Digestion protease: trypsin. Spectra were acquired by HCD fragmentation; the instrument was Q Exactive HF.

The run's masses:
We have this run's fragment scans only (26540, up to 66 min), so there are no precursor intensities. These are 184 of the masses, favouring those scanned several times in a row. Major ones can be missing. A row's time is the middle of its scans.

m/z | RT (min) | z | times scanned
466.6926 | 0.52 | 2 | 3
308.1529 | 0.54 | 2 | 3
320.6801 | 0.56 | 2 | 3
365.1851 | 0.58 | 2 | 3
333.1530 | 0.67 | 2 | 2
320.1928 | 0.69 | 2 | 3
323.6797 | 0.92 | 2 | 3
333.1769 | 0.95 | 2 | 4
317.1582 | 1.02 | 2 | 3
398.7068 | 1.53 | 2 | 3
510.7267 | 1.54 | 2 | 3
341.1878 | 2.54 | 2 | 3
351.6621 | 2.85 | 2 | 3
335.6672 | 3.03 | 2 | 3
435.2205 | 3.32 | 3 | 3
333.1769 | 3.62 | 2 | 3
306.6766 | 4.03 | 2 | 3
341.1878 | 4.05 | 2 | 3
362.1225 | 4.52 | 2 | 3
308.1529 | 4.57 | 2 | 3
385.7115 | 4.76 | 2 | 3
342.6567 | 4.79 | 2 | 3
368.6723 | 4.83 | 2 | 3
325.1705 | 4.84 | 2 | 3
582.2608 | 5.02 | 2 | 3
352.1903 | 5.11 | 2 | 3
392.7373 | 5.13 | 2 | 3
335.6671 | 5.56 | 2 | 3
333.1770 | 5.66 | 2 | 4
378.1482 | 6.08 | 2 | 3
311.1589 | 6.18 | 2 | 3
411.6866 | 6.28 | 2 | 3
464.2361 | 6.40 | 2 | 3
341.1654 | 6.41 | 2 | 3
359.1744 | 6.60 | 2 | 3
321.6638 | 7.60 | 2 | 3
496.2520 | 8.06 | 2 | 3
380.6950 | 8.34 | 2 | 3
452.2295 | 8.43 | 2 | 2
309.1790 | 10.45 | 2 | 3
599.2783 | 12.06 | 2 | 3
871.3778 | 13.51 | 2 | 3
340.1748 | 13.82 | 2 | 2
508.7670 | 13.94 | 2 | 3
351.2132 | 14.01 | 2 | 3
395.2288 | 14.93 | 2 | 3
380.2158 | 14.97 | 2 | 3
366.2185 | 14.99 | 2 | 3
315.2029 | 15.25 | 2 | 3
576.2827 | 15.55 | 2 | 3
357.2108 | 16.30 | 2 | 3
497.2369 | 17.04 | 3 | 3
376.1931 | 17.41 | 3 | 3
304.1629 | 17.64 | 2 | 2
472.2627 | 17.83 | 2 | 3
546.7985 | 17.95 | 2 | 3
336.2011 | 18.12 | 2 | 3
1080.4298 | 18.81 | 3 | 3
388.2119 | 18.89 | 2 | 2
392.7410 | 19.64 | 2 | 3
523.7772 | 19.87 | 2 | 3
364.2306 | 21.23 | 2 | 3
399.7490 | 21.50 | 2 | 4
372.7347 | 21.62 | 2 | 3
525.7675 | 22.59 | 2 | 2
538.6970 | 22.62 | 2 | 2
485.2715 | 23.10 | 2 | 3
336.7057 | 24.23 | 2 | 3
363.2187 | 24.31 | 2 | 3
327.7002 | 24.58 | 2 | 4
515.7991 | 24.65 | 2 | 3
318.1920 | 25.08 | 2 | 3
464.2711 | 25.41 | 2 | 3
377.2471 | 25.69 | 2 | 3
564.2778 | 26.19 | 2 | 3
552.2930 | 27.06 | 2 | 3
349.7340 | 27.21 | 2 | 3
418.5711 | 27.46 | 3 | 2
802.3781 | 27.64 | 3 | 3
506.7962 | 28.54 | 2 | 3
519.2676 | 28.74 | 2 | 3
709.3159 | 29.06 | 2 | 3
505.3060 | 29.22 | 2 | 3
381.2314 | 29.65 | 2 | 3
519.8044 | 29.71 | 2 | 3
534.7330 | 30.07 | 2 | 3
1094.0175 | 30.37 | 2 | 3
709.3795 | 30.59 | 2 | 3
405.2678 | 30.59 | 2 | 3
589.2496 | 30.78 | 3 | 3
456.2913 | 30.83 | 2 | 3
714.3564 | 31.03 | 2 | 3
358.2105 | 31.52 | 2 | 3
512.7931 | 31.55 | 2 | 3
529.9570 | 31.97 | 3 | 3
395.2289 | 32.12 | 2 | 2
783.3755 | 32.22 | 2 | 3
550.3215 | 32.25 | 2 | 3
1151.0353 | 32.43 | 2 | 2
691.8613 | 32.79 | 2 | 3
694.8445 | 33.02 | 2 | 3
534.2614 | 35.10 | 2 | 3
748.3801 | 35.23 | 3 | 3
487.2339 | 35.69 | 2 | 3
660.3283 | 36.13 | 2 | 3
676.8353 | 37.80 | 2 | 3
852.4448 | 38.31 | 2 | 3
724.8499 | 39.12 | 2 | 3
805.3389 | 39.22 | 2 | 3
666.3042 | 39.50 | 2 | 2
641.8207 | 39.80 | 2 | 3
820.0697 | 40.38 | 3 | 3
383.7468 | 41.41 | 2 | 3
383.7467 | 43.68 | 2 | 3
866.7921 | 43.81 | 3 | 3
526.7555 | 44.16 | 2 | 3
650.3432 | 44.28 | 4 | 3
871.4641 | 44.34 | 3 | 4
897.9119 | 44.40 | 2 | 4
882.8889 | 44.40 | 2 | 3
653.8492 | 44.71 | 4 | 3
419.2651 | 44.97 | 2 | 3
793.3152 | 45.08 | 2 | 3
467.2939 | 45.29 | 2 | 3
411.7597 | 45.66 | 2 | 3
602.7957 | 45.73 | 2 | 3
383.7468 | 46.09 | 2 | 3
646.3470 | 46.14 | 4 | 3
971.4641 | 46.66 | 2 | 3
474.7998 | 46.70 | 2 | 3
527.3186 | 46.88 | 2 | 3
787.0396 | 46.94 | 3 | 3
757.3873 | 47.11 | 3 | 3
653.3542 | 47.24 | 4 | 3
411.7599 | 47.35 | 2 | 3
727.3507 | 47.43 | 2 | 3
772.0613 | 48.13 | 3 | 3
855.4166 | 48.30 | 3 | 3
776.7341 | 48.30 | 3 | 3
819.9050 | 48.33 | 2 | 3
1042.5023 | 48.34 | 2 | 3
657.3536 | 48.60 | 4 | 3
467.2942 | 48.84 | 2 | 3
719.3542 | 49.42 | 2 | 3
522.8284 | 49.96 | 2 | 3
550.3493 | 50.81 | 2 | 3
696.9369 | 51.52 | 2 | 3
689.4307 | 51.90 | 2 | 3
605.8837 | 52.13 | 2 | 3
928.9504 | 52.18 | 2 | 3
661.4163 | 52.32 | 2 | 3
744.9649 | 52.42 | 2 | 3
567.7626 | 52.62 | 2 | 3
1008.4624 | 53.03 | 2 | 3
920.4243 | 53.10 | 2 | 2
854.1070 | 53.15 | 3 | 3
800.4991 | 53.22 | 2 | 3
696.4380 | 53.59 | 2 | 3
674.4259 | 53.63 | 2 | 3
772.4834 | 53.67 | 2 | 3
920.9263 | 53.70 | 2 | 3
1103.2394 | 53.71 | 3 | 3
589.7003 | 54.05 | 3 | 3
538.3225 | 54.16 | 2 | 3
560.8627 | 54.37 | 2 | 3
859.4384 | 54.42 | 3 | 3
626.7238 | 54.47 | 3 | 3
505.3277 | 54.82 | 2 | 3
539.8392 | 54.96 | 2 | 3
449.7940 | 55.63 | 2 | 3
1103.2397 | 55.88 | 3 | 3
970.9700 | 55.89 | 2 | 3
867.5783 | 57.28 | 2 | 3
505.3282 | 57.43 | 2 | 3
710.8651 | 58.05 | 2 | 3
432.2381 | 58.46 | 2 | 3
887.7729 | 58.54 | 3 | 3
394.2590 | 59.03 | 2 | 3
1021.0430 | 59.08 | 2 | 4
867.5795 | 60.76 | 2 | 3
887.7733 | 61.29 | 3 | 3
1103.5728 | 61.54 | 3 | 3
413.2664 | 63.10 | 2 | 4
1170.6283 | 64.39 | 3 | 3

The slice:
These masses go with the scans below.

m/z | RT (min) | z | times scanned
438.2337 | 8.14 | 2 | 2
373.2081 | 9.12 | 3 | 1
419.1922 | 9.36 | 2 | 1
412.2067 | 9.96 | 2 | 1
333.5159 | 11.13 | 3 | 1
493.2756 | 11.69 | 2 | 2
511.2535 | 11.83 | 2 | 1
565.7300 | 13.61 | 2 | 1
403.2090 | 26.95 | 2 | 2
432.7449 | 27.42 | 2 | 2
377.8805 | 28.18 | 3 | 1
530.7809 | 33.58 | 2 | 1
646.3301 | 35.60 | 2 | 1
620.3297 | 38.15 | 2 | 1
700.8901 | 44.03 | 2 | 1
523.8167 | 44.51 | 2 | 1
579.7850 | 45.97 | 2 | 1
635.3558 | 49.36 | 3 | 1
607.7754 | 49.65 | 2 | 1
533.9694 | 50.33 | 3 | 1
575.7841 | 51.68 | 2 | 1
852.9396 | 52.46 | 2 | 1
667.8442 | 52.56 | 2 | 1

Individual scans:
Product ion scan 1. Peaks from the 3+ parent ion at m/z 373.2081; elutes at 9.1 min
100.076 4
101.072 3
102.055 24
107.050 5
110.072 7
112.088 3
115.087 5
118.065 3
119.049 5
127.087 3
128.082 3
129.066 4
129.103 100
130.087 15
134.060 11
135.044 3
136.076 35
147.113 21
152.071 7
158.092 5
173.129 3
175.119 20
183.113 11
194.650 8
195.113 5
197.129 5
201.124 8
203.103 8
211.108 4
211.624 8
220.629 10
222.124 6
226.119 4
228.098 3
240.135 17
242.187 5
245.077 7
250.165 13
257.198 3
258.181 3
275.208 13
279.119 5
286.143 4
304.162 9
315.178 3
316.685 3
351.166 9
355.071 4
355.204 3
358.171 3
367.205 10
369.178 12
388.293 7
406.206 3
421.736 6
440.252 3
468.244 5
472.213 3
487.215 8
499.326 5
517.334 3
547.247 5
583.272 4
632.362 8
Likeliest peptide: EKEVDELKK
Estimated confidence: firm, 99%
Peaks accounted for:
147.113: y1
275.208: y2
388.293: y3
194.650: y3^2
517.334: y4
632.362: y5
316.685: y5^2
129.103: y1-H2O
130.087: y1-NH3
257.198: y2-H2O
258.181: y2-NH3
499.326: y4-H2O
250.165: y4-H2O^2
421.736: y7-H2O^2
240.135: b2-H2O
369.178: b3-H2O
468.244: b4-H2O
583.272: b5-H2O
102.055: a1
367.205: parent-H2O^3

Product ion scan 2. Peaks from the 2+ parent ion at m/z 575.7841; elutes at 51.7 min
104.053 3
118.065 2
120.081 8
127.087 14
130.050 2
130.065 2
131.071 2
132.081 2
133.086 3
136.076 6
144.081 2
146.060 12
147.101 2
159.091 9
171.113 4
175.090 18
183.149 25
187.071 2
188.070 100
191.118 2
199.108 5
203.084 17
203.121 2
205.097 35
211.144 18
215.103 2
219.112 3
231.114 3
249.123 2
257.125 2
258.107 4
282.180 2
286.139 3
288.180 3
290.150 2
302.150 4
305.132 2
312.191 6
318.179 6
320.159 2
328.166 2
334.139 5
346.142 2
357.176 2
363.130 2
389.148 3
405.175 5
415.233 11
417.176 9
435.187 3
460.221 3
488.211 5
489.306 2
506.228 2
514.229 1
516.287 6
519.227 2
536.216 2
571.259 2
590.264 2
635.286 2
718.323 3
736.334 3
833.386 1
Likeliest peptide: AMVDAFTPIW
Estimated confidence: firm, 99%
Peaks accounted for:
205.097: y1
318.179: y2
415.233: y3
516.287: y4
203.084: b2
302.150: b3
417.176: b4
488.211: b5
635.286: b6
736.334: b7
833.386: b8
718.323: b7-H2O
175.090: a2
460.221: a5
286.139: int(VDA)
312.191: int(TPI)
320.159: int(AFT)
334.139: int(DAF)
346.142: int(MVD)
435.187: int(DAFT)
104.053: imm(M)
120.081: imm(F)
159.091: imm(W)

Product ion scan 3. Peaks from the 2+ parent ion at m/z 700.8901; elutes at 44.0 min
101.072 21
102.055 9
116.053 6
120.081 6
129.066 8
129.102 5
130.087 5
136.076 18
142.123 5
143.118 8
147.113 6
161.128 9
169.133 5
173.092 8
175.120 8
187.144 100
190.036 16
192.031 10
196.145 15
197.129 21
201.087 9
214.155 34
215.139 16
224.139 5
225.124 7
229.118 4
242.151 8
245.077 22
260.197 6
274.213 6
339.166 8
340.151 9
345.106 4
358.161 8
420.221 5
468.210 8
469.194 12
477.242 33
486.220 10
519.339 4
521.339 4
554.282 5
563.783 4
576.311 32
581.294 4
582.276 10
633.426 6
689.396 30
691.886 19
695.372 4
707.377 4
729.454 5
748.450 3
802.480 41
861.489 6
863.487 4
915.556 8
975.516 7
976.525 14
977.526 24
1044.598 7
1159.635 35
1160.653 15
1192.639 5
Likeliest peptide: QIDEILLVGGSTR
Estimated confidence: firm, 99%
Peaks accounted for:
175.120: y1
420.221: y4
477.242: y5
576.311: y6
689.396: y7
802.480: y8
915.556: y9
1044.598: y10
1159.635: y11
242.151: b2
486.220: b4
224.139: b2-H2O
225.124: b2-NH3
339.166: b3-H2O
340.151: b3-NH3
468.210: b4-H2O
469.194: b4-NH3
581.294: b5-H2O
582.276: b5-NH3
101.072: a1
214.155: a2
691.886: parent-H2O^2
229.118: int(ID)
245.077: int(DE)
358.161: int(IDE)
102.055: imm(E)

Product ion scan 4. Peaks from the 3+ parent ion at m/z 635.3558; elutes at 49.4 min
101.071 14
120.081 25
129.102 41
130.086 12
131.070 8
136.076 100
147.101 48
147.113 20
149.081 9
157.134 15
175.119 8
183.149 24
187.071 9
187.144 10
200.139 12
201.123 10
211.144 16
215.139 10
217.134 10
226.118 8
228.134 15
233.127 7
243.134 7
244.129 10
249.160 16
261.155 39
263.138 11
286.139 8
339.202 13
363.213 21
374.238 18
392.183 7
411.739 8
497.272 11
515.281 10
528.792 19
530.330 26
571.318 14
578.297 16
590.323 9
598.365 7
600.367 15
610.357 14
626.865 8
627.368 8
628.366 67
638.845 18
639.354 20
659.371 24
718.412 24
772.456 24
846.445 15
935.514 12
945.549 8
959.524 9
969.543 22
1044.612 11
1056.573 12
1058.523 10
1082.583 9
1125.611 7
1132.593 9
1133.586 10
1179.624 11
Likeliest peptide: KVDATIPPFYIEGVINK
Estimated confidence: firm, 99%
Peaks accounted for:
147.113: y1
261.155: y2
374.238: y3
530.330: y5
659.371: y6
772.456: y7
935.514: y8
1082.583: y9
590.323: y10^2
638.845: y11^2
515.281: b5
628.366: b6
363.213: b7^2
411.739: b8^2
969.543: b9
1132.593: b10
129.102: y1-H2O
130.086: y1-NH3
244.129: y2-NH3
211.144: b2-NH3
497.272: b5-H2O
610.357: b6-H2O
600.367: a6
187.071: int(DA)
187.144: int(TI-CO)
200.139: int(IN-CO)
215.139: int(TI)
228.134: int(IN)
243.134: int(IE)
286.139: int(VDA)
120.081: imm(F)
136.076: imm(Y)

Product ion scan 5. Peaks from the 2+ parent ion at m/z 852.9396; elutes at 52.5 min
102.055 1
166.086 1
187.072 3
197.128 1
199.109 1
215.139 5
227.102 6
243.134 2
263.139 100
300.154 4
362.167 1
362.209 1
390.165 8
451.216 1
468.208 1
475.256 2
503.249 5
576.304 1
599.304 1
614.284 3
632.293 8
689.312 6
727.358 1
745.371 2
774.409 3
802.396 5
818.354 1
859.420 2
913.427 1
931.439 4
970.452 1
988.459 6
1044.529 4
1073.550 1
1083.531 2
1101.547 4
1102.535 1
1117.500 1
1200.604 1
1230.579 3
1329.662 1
Likeliest peptide: EIPEYLEGIGELVPF
Estimated confidence: firm, 98%
Peaks accounted for:
166.086: y1
263.139: y2
362.209: y3
243.134: b2
632.293: b5
745.371: b6
931.439: b8
1044.529: b9
1101.547: b10
1230.579: b11
451.216: b4-H2O
614.284: b5-H2O
913.427: b8-H2O
1083.531: b10-H2O
102.055: a1
215.139: a2
1073.550: a10
187.072: int(EG)
197.128: int(VP)
199.109: int(PE-CO)
227.102: int(PE)
300.154: int(LEG)
390.165: int(PEY)
503.249: int(IPEY)
689.312: int(PEYLEG)

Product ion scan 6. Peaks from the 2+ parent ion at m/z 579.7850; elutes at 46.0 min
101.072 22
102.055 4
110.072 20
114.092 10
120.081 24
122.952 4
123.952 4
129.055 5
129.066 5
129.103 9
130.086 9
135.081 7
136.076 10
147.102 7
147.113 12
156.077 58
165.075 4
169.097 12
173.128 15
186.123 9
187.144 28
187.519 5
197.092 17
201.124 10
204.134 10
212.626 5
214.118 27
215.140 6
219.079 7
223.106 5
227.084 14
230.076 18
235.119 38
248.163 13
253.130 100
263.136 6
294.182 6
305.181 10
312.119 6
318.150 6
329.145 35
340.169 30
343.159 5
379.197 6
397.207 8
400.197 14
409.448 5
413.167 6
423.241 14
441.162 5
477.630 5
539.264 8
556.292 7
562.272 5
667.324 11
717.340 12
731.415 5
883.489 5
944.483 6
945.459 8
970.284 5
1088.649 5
Likeliest peptide: VNDLSMVFPH
Estimated confidence: firm, 99%
Peaks accounted for:
156.077: y1
253.130: y2
400.197: y3
717.340: y6
945.459: y8
214.118: b2
329.145: b3
235.119: y2-H2O
197.092: b2-NH3
312.119: b3-NH3
186.123: a2
173.128: int(LS-CO)
201.124: int(LS)
219.079: int(SM)
230.076: int(ND)
318.150: int(SMV)
343.159: int(NDL)
110.072: imm(H)
120.081: imm(F)

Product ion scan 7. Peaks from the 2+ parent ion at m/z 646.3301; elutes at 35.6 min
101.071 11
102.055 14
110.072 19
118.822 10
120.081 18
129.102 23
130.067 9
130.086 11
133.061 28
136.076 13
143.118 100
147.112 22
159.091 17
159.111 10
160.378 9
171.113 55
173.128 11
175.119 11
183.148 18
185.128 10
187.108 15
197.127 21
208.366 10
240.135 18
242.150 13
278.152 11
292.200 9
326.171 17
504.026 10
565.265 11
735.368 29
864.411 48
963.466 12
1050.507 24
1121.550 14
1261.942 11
Likeliest peptide: GIASVEGIDTAMK
Estimated confidence: firm, 99%
Peaks accounted for:
147.112: y1
278.152: y2
565.265: y5
735.368: y7
864.411: y8
1050.507: y10
1121.550: y11
171.113: b2
242.150: b3
129.102: y1-H2O
130.086: y1-NH3
143.118: a2
159.111: int(SV-CO)
185.128: int(IA)
187.108: int(SV)
102.055: imm(E)

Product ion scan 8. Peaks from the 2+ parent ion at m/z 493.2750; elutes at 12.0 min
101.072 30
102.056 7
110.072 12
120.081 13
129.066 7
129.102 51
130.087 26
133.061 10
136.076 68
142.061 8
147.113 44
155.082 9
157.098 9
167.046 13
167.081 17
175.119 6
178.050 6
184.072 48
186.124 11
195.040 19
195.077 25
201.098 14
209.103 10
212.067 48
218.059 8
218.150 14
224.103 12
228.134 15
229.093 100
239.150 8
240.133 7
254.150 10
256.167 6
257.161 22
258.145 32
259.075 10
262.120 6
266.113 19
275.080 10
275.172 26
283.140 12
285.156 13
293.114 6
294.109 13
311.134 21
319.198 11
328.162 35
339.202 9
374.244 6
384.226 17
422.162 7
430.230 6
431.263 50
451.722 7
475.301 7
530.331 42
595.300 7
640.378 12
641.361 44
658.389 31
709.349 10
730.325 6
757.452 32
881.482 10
Likeliest peptide: NNVQVGVQK
Estimated confidence: firm, 99%
Peaks accounted for:
147.113: y1
275.172: y2
374.244: y3
431.263: y4
530.331: y5
658.389: y6
757.452: y7
229.093: b2
328.162: b3
129.102: y1-H2O
130.087: y1-NH3
257.161: y2-H2O
258.145: y2-NH3
641.361: y6-NH3
212.067: b2-NH3
311.134: b3-NH3
201.098: a2
157.098: int(VG)
228.134: int(VQ)
256.167: int(VGV)
285.156: int(QVG)
384.226: int(VQVG)
101.072: imm(Q)

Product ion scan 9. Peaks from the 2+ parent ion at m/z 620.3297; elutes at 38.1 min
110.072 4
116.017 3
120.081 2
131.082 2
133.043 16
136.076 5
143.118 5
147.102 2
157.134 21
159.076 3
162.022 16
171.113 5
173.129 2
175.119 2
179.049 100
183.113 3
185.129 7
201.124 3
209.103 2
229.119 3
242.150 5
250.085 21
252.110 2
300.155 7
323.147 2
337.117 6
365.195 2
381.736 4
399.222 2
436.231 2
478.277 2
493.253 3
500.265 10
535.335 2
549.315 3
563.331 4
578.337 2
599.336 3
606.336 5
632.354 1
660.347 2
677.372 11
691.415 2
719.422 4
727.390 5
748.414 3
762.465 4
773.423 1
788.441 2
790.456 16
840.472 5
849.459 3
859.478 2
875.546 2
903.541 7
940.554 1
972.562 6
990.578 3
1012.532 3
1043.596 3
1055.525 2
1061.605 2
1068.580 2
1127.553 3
Likeliest peptide: unidentified
Several fragments fit a peptide of similar m/z: VAEVLQVPPMR/2 at m/z 619.85, with b2 171.113, y1 175.119, b3 300.155, b4 399.222, y4 500.265, y5 599.336, y6 727.390, y7 840.472, y9 1068.580

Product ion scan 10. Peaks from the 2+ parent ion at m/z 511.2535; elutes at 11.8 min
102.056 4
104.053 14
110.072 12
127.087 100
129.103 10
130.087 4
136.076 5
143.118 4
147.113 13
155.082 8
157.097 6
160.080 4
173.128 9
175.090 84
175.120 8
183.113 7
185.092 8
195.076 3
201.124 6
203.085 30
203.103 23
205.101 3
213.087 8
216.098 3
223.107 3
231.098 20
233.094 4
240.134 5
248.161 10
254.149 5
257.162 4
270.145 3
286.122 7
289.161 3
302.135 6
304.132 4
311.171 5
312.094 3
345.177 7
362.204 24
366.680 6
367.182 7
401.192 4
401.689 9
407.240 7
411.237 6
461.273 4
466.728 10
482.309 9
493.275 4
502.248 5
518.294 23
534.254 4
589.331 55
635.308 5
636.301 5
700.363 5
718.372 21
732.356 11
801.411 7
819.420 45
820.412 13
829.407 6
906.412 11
Likeliest peptide: AMTEAGVNTK
Estimated confidence: firm, 99%
Peaks accounted for:
147.113: y1
248.161: y2
362.204: y3
461.273: y4
518.294: y5
589.331: y6
718.372: y7
819.420: y8
203.085: b2
304.132: b3
129.103: y1-H2O
130.087: y1-NH3
345.177: y3-NH3
700.363: y7-H2O
801.411: y8-H2O
466.728: y9-H2O^2
286.122: b3-H2O
175.090: a2
502.248: parent-H2O^2
157.097: int(GV)
203.103: int(TE-CO)
205.101: int(MT-CO)
213.087: int(TE-H2O)
216.098: int(NT)
231.098: int(TE)
233.094: int(MT)
302.135: int(TEA)
102.056: imm(E)
104.053: imm(M)

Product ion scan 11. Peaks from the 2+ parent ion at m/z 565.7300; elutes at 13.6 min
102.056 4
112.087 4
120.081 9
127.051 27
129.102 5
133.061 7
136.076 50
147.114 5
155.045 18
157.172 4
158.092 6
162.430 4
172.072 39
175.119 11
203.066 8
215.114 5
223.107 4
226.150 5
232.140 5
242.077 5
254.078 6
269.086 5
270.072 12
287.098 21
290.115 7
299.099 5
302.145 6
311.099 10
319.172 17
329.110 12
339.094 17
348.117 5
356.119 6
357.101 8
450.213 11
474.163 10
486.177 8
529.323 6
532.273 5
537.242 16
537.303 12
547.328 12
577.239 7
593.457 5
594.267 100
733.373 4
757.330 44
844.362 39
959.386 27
Likeliest peptide: GNDSYGSMSGR
Estimated confidence: firm, 99%
Peaks accounted for:
175.119: y1
232.140: y2
319.172: y3
450.213: y4
537.242: y5
594.267: y6
757.330: y7
844.362: y8
959.386: y9
172.072: b2
287.098: b3
158.092: y1-NH3
215.114: y2-NH3
302.145: y3-NH3
577.239: y6-NH3
155.045: b2-NH3
269.086: b3-H2O
270.072: b3-NH3
356.119: b4-H2O
357.101: b4-NH3
203.066: int(DS)
112.087: imm(R-NH3)
136.076: imm(Y)

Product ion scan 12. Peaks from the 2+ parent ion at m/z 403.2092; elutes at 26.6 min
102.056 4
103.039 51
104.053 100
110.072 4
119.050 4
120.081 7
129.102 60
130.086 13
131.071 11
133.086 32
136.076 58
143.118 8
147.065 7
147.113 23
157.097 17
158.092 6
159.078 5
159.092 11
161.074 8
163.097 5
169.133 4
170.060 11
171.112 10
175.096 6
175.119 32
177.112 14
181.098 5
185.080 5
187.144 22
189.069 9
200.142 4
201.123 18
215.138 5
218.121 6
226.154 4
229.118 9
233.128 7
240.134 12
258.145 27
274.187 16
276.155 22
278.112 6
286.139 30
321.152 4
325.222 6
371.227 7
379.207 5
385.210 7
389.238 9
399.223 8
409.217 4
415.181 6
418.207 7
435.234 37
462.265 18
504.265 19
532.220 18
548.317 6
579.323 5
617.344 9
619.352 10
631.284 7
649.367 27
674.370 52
Likeliest peptide: MGIDIEK
Estimated confidence: firm, 99%
Peaks accounted for:
147.113: y1
276.155: y2
389.238: y3
504.265: y4
617.344: y5
674.370: y6
189.069: b2
129.102: y1-H2O
130.086: y1-NH3
258.145: y2-H2O
371.227: y3-H2O
161.074: a2
286.139: int(GID)
399.223: int(GIDI)
102.056: imm(E)
104.053: imm(M)

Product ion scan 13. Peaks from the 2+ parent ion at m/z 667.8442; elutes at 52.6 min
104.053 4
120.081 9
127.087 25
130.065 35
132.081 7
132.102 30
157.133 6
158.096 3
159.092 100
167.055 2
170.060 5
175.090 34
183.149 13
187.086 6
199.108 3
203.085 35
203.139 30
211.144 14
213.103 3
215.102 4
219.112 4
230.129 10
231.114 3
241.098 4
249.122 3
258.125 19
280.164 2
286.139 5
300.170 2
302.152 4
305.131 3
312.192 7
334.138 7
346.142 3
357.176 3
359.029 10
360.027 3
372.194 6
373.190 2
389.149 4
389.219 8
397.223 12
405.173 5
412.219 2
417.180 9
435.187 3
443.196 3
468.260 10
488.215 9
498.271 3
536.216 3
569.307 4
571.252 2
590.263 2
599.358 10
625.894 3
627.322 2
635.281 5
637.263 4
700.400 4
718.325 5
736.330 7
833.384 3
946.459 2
Compared with scan 2, this peptide measures about 184.12 Da heavier. Recurring here: scan 2's b2, b3, b4, b5, b6, b7 and b8. Moved by the same mass: that scan's y1 to 389.219 (y3 here), y3 to 599.358 (y5 here), y4 to 700.400 (y6 here).
Likeliest peptide: AMVDAFTPIWAL
Estimated confidence: firm, 99%
Peaks accounted for:
132.102: y1
203.139: y2
389.219: y3
599.358: y5
700.400: y6
203.085: b2
302.152: b3
417.180: b4
488.215: b5
635.281: b6
736.330: b7
833.384: b8
946.459: b9
718.325: b7-H2O
175.090: a2
183.149: int(PI-CO)
199.108: int(TP)
211.144: int(PI)
215.102: int(VD)
219.112: int(AF)
230.129: int(WA-CO)
231.114: int(MV)
249.122: int(FT)
258.125: int(WA)
286.139: int(VDA)
300.170: int(IW)
312.192: int(TPI)
334.138: int(DAF)
346.142: int(MVD)
397.223: int(PIW)
435.187: int(DAFT)
468.260: int(PIWA)
498.271: int(TPIW)
104.053: imm(M)
120.081: imm(F)
159.092: imm(W)

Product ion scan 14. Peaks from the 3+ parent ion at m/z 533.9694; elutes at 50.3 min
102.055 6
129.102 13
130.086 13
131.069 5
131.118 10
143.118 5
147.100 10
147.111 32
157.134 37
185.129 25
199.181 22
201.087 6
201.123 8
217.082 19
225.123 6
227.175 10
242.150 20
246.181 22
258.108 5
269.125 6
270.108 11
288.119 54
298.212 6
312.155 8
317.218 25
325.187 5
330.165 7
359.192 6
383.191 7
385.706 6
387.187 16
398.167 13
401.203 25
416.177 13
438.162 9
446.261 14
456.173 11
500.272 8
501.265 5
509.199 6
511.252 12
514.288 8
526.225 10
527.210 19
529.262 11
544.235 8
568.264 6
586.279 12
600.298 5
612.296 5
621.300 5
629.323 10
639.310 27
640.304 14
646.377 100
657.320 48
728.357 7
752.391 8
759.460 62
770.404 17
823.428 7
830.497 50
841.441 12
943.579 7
Likeliest peptide: IQGTEGALALISEAVK
Estimated confidence: firm, 99%
Peaks accounted for:
147.111: y1
246.181: y2
317.218: y3
446.261: y4
646.377: y6
759.460: y7
830.497: y8
943.579: y9
242.150: b2
529.262: b5
586.279: b6
657.320: b7
770.404: b8
841.441: b9
129.102: y1-H2O
130.086: y1-NH3
225.123: b2-NH3
383.191: b4-NH3
511.252: b5-H2O
639.310: b7-H2O
752.391: b8-H2O
823.428: b9-H2O
501.265: a5
629.323: a7
157.134: int(AL-CO)
185.129: int(AL)
199.181: int(LI-CO)
201.087: int(EA)
201.123: int(IS)
217.082: int(SE)
227.175: int(LI)
258.108: int(EGA)
270.108: int(GTE-H2O)
288.119: int(GTE)
298.212: int(LAL)
312.155: int(ISE-H2O)
330.165: int(ISE)
387.187: int(SEAV)
401.203: int(ISEA)
416.177: int(QGTE)
102.055: imm(E)

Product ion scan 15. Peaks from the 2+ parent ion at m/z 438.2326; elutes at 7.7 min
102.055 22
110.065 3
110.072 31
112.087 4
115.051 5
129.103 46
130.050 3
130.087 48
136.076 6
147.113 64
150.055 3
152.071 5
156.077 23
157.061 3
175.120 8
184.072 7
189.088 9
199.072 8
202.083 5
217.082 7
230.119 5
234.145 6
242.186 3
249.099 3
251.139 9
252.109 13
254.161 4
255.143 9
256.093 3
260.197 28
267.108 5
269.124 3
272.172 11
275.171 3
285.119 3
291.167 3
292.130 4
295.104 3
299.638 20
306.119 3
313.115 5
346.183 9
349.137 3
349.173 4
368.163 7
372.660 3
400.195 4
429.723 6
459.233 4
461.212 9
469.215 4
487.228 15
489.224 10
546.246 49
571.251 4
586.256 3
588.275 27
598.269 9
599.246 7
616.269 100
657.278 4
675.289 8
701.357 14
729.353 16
Likeliest peptide: ERNSEIK
Estimated confidence: good, 90%
Peaks accounted for:
147.113: y1
260.197: y2
400.195: b3
487.228: b4
616.269: b5
729.353: b6
129.103: y1-H2O
130.087: y1-NH3
242.186: y2-H2O
269.124: b2-NH3
469.215: b4-H2O
599.246: b5-NH3
102.055: a1
459.233: a4
588.275: a5
701.357: a6
429.723: parent-NH3^2
184.072: int(NS-H2O)
189.088: int(SE-CO)
199.072: int(SE-H2O)
202.083: int(NS)
217.082: int(SE)
112.087: imm(R-NH3)

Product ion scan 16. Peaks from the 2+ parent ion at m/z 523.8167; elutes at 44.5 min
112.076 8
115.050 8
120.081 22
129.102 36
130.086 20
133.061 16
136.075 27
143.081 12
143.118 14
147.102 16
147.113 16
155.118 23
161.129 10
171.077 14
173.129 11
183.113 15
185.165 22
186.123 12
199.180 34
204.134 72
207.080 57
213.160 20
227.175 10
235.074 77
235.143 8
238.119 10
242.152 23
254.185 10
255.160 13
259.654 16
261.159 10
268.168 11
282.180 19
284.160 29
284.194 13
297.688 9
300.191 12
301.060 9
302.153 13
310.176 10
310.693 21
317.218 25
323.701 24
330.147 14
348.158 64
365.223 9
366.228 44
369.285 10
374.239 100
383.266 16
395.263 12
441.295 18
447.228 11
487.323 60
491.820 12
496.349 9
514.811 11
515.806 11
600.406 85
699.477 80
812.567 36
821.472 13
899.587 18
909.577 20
Likeliest peptide: M[+15.9949]SLVLIGLGK
Estimated confidence: firm, 99%
Peaks accounted for:
147.113: y1
204.134: y2
317.218: y3
374.239: y4
487.323: y5
600.406: y6
699.477: y7
812.567: y8
899.587: y9
235.074: b2
348.158: b3
447.228: b4
129.102: y1-H2O
130.086: y1-NH3
186.123: y2-H2O
300.191: y3-NH3
441.295: y9-H2O^2
171.077: b2-CH4SO
284.160: b3-CH4SO
330.147: b3-H2O
207.080: a2
491.820: parent-CH4SO^2
514.811: parent-H2O^2
185.165: int(LV-CO)
199.180: int(LI-CO)
213.160: int(LV)
227.175: int(LI)
284.194: int(LIG)
383.266: int(VLIG)

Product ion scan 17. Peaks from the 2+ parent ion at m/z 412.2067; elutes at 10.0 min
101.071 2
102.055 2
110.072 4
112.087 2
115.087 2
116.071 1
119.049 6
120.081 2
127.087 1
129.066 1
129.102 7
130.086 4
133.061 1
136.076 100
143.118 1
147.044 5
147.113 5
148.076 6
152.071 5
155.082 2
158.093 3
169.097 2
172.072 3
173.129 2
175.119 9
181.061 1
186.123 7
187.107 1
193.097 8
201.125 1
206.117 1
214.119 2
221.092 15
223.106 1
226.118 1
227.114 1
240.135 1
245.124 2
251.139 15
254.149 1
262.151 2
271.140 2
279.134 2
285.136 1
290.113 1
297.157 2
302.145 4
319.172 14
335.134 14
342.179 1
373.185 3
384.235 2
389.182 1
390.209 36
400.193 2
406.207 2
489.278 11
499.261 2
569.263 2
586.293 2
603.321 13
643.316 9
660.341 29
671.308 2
Likeliest peptide: YGNVAGSR
Estimated confidence: firm, 99%
Peaks accounted for:
175.119: y1
262.151: y2
319.172: y3
390.209: y4
489.278: y5
603.321: y6
660.341: y7
221.092: b2
335.134: b3
158.093: y1-NH3
245.124: y2-NH3
302.145: y3-NH3
373.185: y4-NH3
586.293: y6-NH3
643.316: y7-NH3
193.097: a2
101.071: int(AG-CO)
129.066: int(AG)
172.072: int(GN)
186.123: int(NV-CO)
214.119: int(NV)
271.140: int(GNV)
342.179: int(GNVA)
112.087: imm(R-NH3)
136.076: imm(Y)

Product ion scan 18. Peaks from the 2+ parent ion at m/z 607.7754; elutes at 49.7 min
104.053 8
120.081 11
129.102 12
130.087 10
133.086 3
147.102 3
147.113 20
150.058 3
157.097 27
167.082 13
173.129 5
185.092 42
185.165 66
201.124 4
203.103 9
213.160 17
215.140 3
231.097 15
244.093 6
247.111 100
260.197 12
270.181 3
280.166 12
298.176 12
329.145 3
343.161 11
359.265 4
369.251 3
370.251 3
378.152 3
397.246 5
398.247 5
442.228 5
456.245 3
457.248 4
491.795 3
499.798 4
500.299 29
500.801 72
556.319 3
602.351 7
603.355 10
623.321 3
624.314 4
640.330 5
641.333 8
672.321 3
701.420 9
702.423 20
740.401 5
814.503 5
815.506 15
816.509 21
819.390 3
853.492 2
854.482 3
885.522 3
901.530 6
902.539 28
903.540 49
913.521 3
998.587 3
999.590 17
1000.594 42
Likeliest peptide: TELTSGTFMPM
Estimated confidence: tentative, 50%
Peaks accounted for:
150.058: y1
247.111: y2
378.152: y3
231.097: b2
672.321: b7-H2O
819.390: b8-H2O
203.103: a2
104.053: imm(M)
120.081: imm(F)

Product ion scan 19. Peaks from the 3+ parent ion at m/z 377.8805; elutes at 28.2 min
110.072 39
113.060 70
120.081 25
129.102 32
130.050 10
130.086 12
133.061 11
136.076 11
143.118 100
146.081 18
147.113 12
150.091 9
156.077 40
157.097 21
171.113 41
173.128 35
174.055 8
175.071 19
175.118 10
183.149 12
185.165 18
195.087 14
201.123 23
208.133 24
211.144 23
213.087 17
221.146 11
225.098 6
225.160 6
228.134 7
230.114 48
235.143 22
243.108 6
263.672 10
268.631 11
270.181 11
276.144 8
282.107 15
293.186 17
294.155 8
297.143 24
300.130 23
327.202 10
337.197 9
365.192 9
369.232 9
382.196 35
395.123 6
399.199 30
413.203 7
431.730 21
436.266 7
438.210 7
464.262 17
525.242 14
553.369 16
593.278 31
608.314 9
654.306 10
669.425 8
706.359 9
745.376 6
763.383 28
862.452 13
Likeliest peptide: VGIVGIGHVGSH
Estimated confidence: firm, 99%
Peaks accounted for:
156.077: y1
243.108: y2
300.130: y3
399.199: y4
268.631: y5^2
593.278: y6
297.143: y6^2
706.359: y7
763.383: y8
382.196: y8^2
862.452: y9
431.730: y9^2
157.097: b2
270.181: b3
225.098: y2-H2O
745.376: y8-H2O
436.266: b10-H2O^2
129.102: a2
228.134: int(GIG)
294.155: int(GHV)
327.202: int(GIVG)
365.192: int(GIGH)
110.072: imm(H)

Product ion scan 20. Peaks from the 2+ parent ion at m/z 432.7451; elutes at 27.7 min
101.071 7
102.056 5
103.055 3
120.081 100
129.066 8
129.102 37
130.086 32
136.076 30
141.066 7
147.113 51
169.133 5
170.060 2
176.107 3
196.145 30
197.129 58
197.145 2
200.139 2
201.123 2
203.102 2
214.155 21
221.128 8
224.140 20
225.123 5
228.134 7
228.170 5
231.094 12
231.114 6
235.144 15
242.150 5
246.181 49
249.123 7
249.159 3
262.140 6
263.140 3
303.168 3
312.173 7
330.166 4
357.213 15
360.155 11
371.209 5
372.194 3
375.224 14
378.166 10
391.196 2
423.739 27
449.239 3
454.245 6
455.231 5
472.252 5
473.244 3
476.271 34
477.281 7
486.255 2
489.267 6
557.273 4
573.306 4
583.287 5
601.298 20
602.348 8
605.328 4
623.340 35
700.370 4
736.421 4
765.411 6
Likeliest peptide: QLFTEVK
Estimated confidence: firm, 99%
Peaks accounted for:
147.113: y1
246.181: y2
375.224: y3
476.271: y4
623.340: y5
312.173: y5^2
736.421: y6
242.150: b2
129.102: y1-H2O
130.086: y1-NH3
228.170: y2-H2O
357.213: y3-H2O
605.328: y5-H2O
303.168: y5-H2O^2
224.140: b2-H2O
225.123: b2-NH3
371.209: b3-H2O
372.194: b3-NH3
472.252: b4-H2O
473.244: b4-NH3
601.298: b5-H2O
700.370: b6-H2O
101.071: a1
214.155: a2
423.739: parent-H2O^2
221.128: int(FT-CO)
231.114: int(FT-H2O)
249.123: int(FT)
330.166: int(TEV)
360.155: int(FTE-H2O)
378.166: int(FTE)
102.056: imm(E)
120.081: imm(F)

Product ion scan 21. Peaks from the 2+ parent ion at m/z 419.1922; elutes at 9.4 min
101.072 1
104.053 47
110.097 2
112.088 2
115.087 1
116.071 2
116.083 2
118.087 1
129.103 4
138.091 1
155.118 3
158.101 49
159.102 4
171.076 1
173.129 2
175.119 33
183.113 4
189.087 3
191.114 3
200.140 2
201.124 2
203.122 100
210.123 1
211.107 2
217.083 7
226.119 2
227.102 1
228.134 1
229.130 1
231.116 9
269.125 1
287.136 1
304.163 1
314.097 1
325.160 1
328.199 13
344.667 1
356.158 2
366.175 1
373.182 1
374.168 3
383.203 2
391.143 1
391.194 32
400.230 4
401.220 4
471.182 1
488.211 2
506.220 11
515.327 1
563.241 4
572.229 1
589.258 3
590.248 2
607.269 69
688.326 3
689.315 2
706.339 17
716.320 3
Likeliest peptide: MVTDSER
Estimated confidence: firm, 99%
Peaks accounted for:
175.119: y1
304.163: y2
391.194: y3
506.220: y4
607.269: y5
706.339: y6
231.116: b2
287.136: y2-NH3
373.182: y3-H2O
374.168: y3-NH3
488.211: y4-H2O
589.258: y5-H2O
590.248: y5-NH3
688.326: y6-H2O
689.315: y6-NH3
344.667: y6-H2O^2
203.122: a2
173.129: int(VT-CO)
183.113: int(VT-H2O)
189.087: int(TD-CO)
201.124: int(VT)
217.083: int(TD)
104.053: imm(M)
112.088: imm(R-NH3)

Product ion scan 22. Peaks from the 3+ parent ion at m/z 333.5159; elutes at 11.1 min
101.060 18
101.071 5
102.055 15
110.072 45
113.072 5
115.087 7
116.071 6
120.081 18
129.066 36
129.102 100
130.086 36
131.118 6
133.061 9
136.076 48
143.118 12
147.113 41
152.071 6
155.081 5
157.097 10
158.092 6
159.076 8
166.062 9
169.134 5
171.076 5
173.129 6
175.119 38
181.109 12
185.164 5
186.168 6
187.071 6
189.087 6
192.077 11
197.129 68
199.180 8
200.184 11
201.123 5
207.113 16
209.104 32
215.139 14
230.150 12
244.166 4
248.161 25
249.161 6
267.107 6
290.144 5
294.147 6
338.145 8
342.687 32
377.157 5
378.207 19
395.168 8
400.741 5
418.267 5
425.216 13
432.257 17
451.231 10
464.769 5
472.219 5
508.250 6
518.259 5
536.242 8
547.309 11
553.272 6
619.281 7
Likeliest peptide: EIAHEGITK isolated at M+1
Estimated confidence: firm, 99%
Peaks accounted for:
147.113: y1
248.161: y2
418.267: y4
547.309: y5
342.687: y6^2
378.207: y7^2
451.231: b4
129.102: y1-H2O
130.086: y1-NH3
230.150: y2-H2O
116.071: y2-NH3^2
201.123: y4-NH3^2
619.281: b6-H2O
102.055: a1
215.139: a2
338.145: int(AHE)
395.168: int(AHEG)
110.072: imm(H)

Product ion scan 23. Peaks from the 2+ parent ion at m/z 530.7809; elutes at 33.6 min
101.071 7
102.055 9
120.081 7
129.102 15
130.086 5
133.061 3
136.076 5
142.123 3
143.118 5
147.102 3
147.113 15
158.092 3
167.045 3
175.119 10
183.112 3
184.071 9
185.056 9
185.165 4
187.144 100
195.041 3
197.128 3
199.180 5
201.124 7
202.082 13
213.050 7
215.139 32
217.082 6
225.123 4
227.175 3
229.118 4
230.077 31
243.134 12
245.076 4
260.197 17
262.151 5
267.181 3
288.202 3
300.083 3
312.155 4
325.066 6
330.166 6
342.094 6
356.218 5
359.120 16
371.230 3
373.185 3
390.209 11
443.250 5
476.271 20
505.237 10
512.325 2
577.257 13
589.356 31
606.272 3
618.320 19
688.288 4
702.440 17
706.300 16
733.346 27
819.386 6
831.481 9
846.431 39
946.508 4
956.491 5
Likeliest peptide: NDEIISELK
Estimated confidence: firm, 99%
Peaks accounted for:
147.113: y1
260.197: y2
476.271: y4
589.356: y5
702.440: y6
831.481: y7
946.508: y8
230.077: b2
359.120: b3
129.102: y1-H2O
130.086: y1-NH3
371.230: y3-H2O
213.050: b2-NH3
342.094: b3-NH3
202.082: a2
312.155: int(ISE-H2O)
330.166: int(ISE)
356.218: int(EII)
443.250: int(EIIS)
102.055: imm(E)

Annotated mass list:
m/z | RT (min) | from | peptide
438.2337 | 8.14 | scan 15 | ERNSEIK
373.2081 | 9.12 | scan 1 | EKEVDELKK
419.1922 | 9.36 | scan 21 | MVTDSER
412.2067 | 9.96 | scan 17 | YGNVAGSR
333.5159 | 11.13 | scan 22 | EIAHEGITK isolated at M+1
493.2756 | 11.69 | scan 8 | NNVQVGVQK
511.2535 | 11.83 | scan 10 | AMTEAGVNTK
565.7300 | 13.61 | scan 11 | GNDSYGSMSGR
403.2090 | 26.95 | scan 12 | MGIDIEK
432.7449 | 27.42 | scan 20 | QLFTEVK
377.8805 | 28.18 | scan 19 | VGIVGIGHVGSH
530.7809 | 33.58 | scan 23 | NDEIISELK
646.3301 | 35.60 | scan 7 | GIASVEGIDTAMK
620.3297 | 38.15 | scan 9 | unknown
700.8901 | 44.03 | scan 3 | QIDEILLVGGSTR
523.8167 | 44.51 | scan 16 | M[+15.9949]SLVLIGLGK
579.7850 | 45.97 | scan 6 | VNDLSMVFPH
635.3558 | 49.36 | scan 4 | KVDATIPPFYIEGVINK
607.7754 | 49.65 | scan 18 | TELTSGTFMPM (uncertain)
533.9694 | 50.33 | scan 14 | IQGTEGALALISEAVK
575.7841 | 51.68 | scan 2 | AMVDAFTPIW
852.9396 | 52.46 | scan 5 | EIPEYLEGIGELVPF
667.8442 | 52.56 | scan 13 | AMVDAFTPIWAL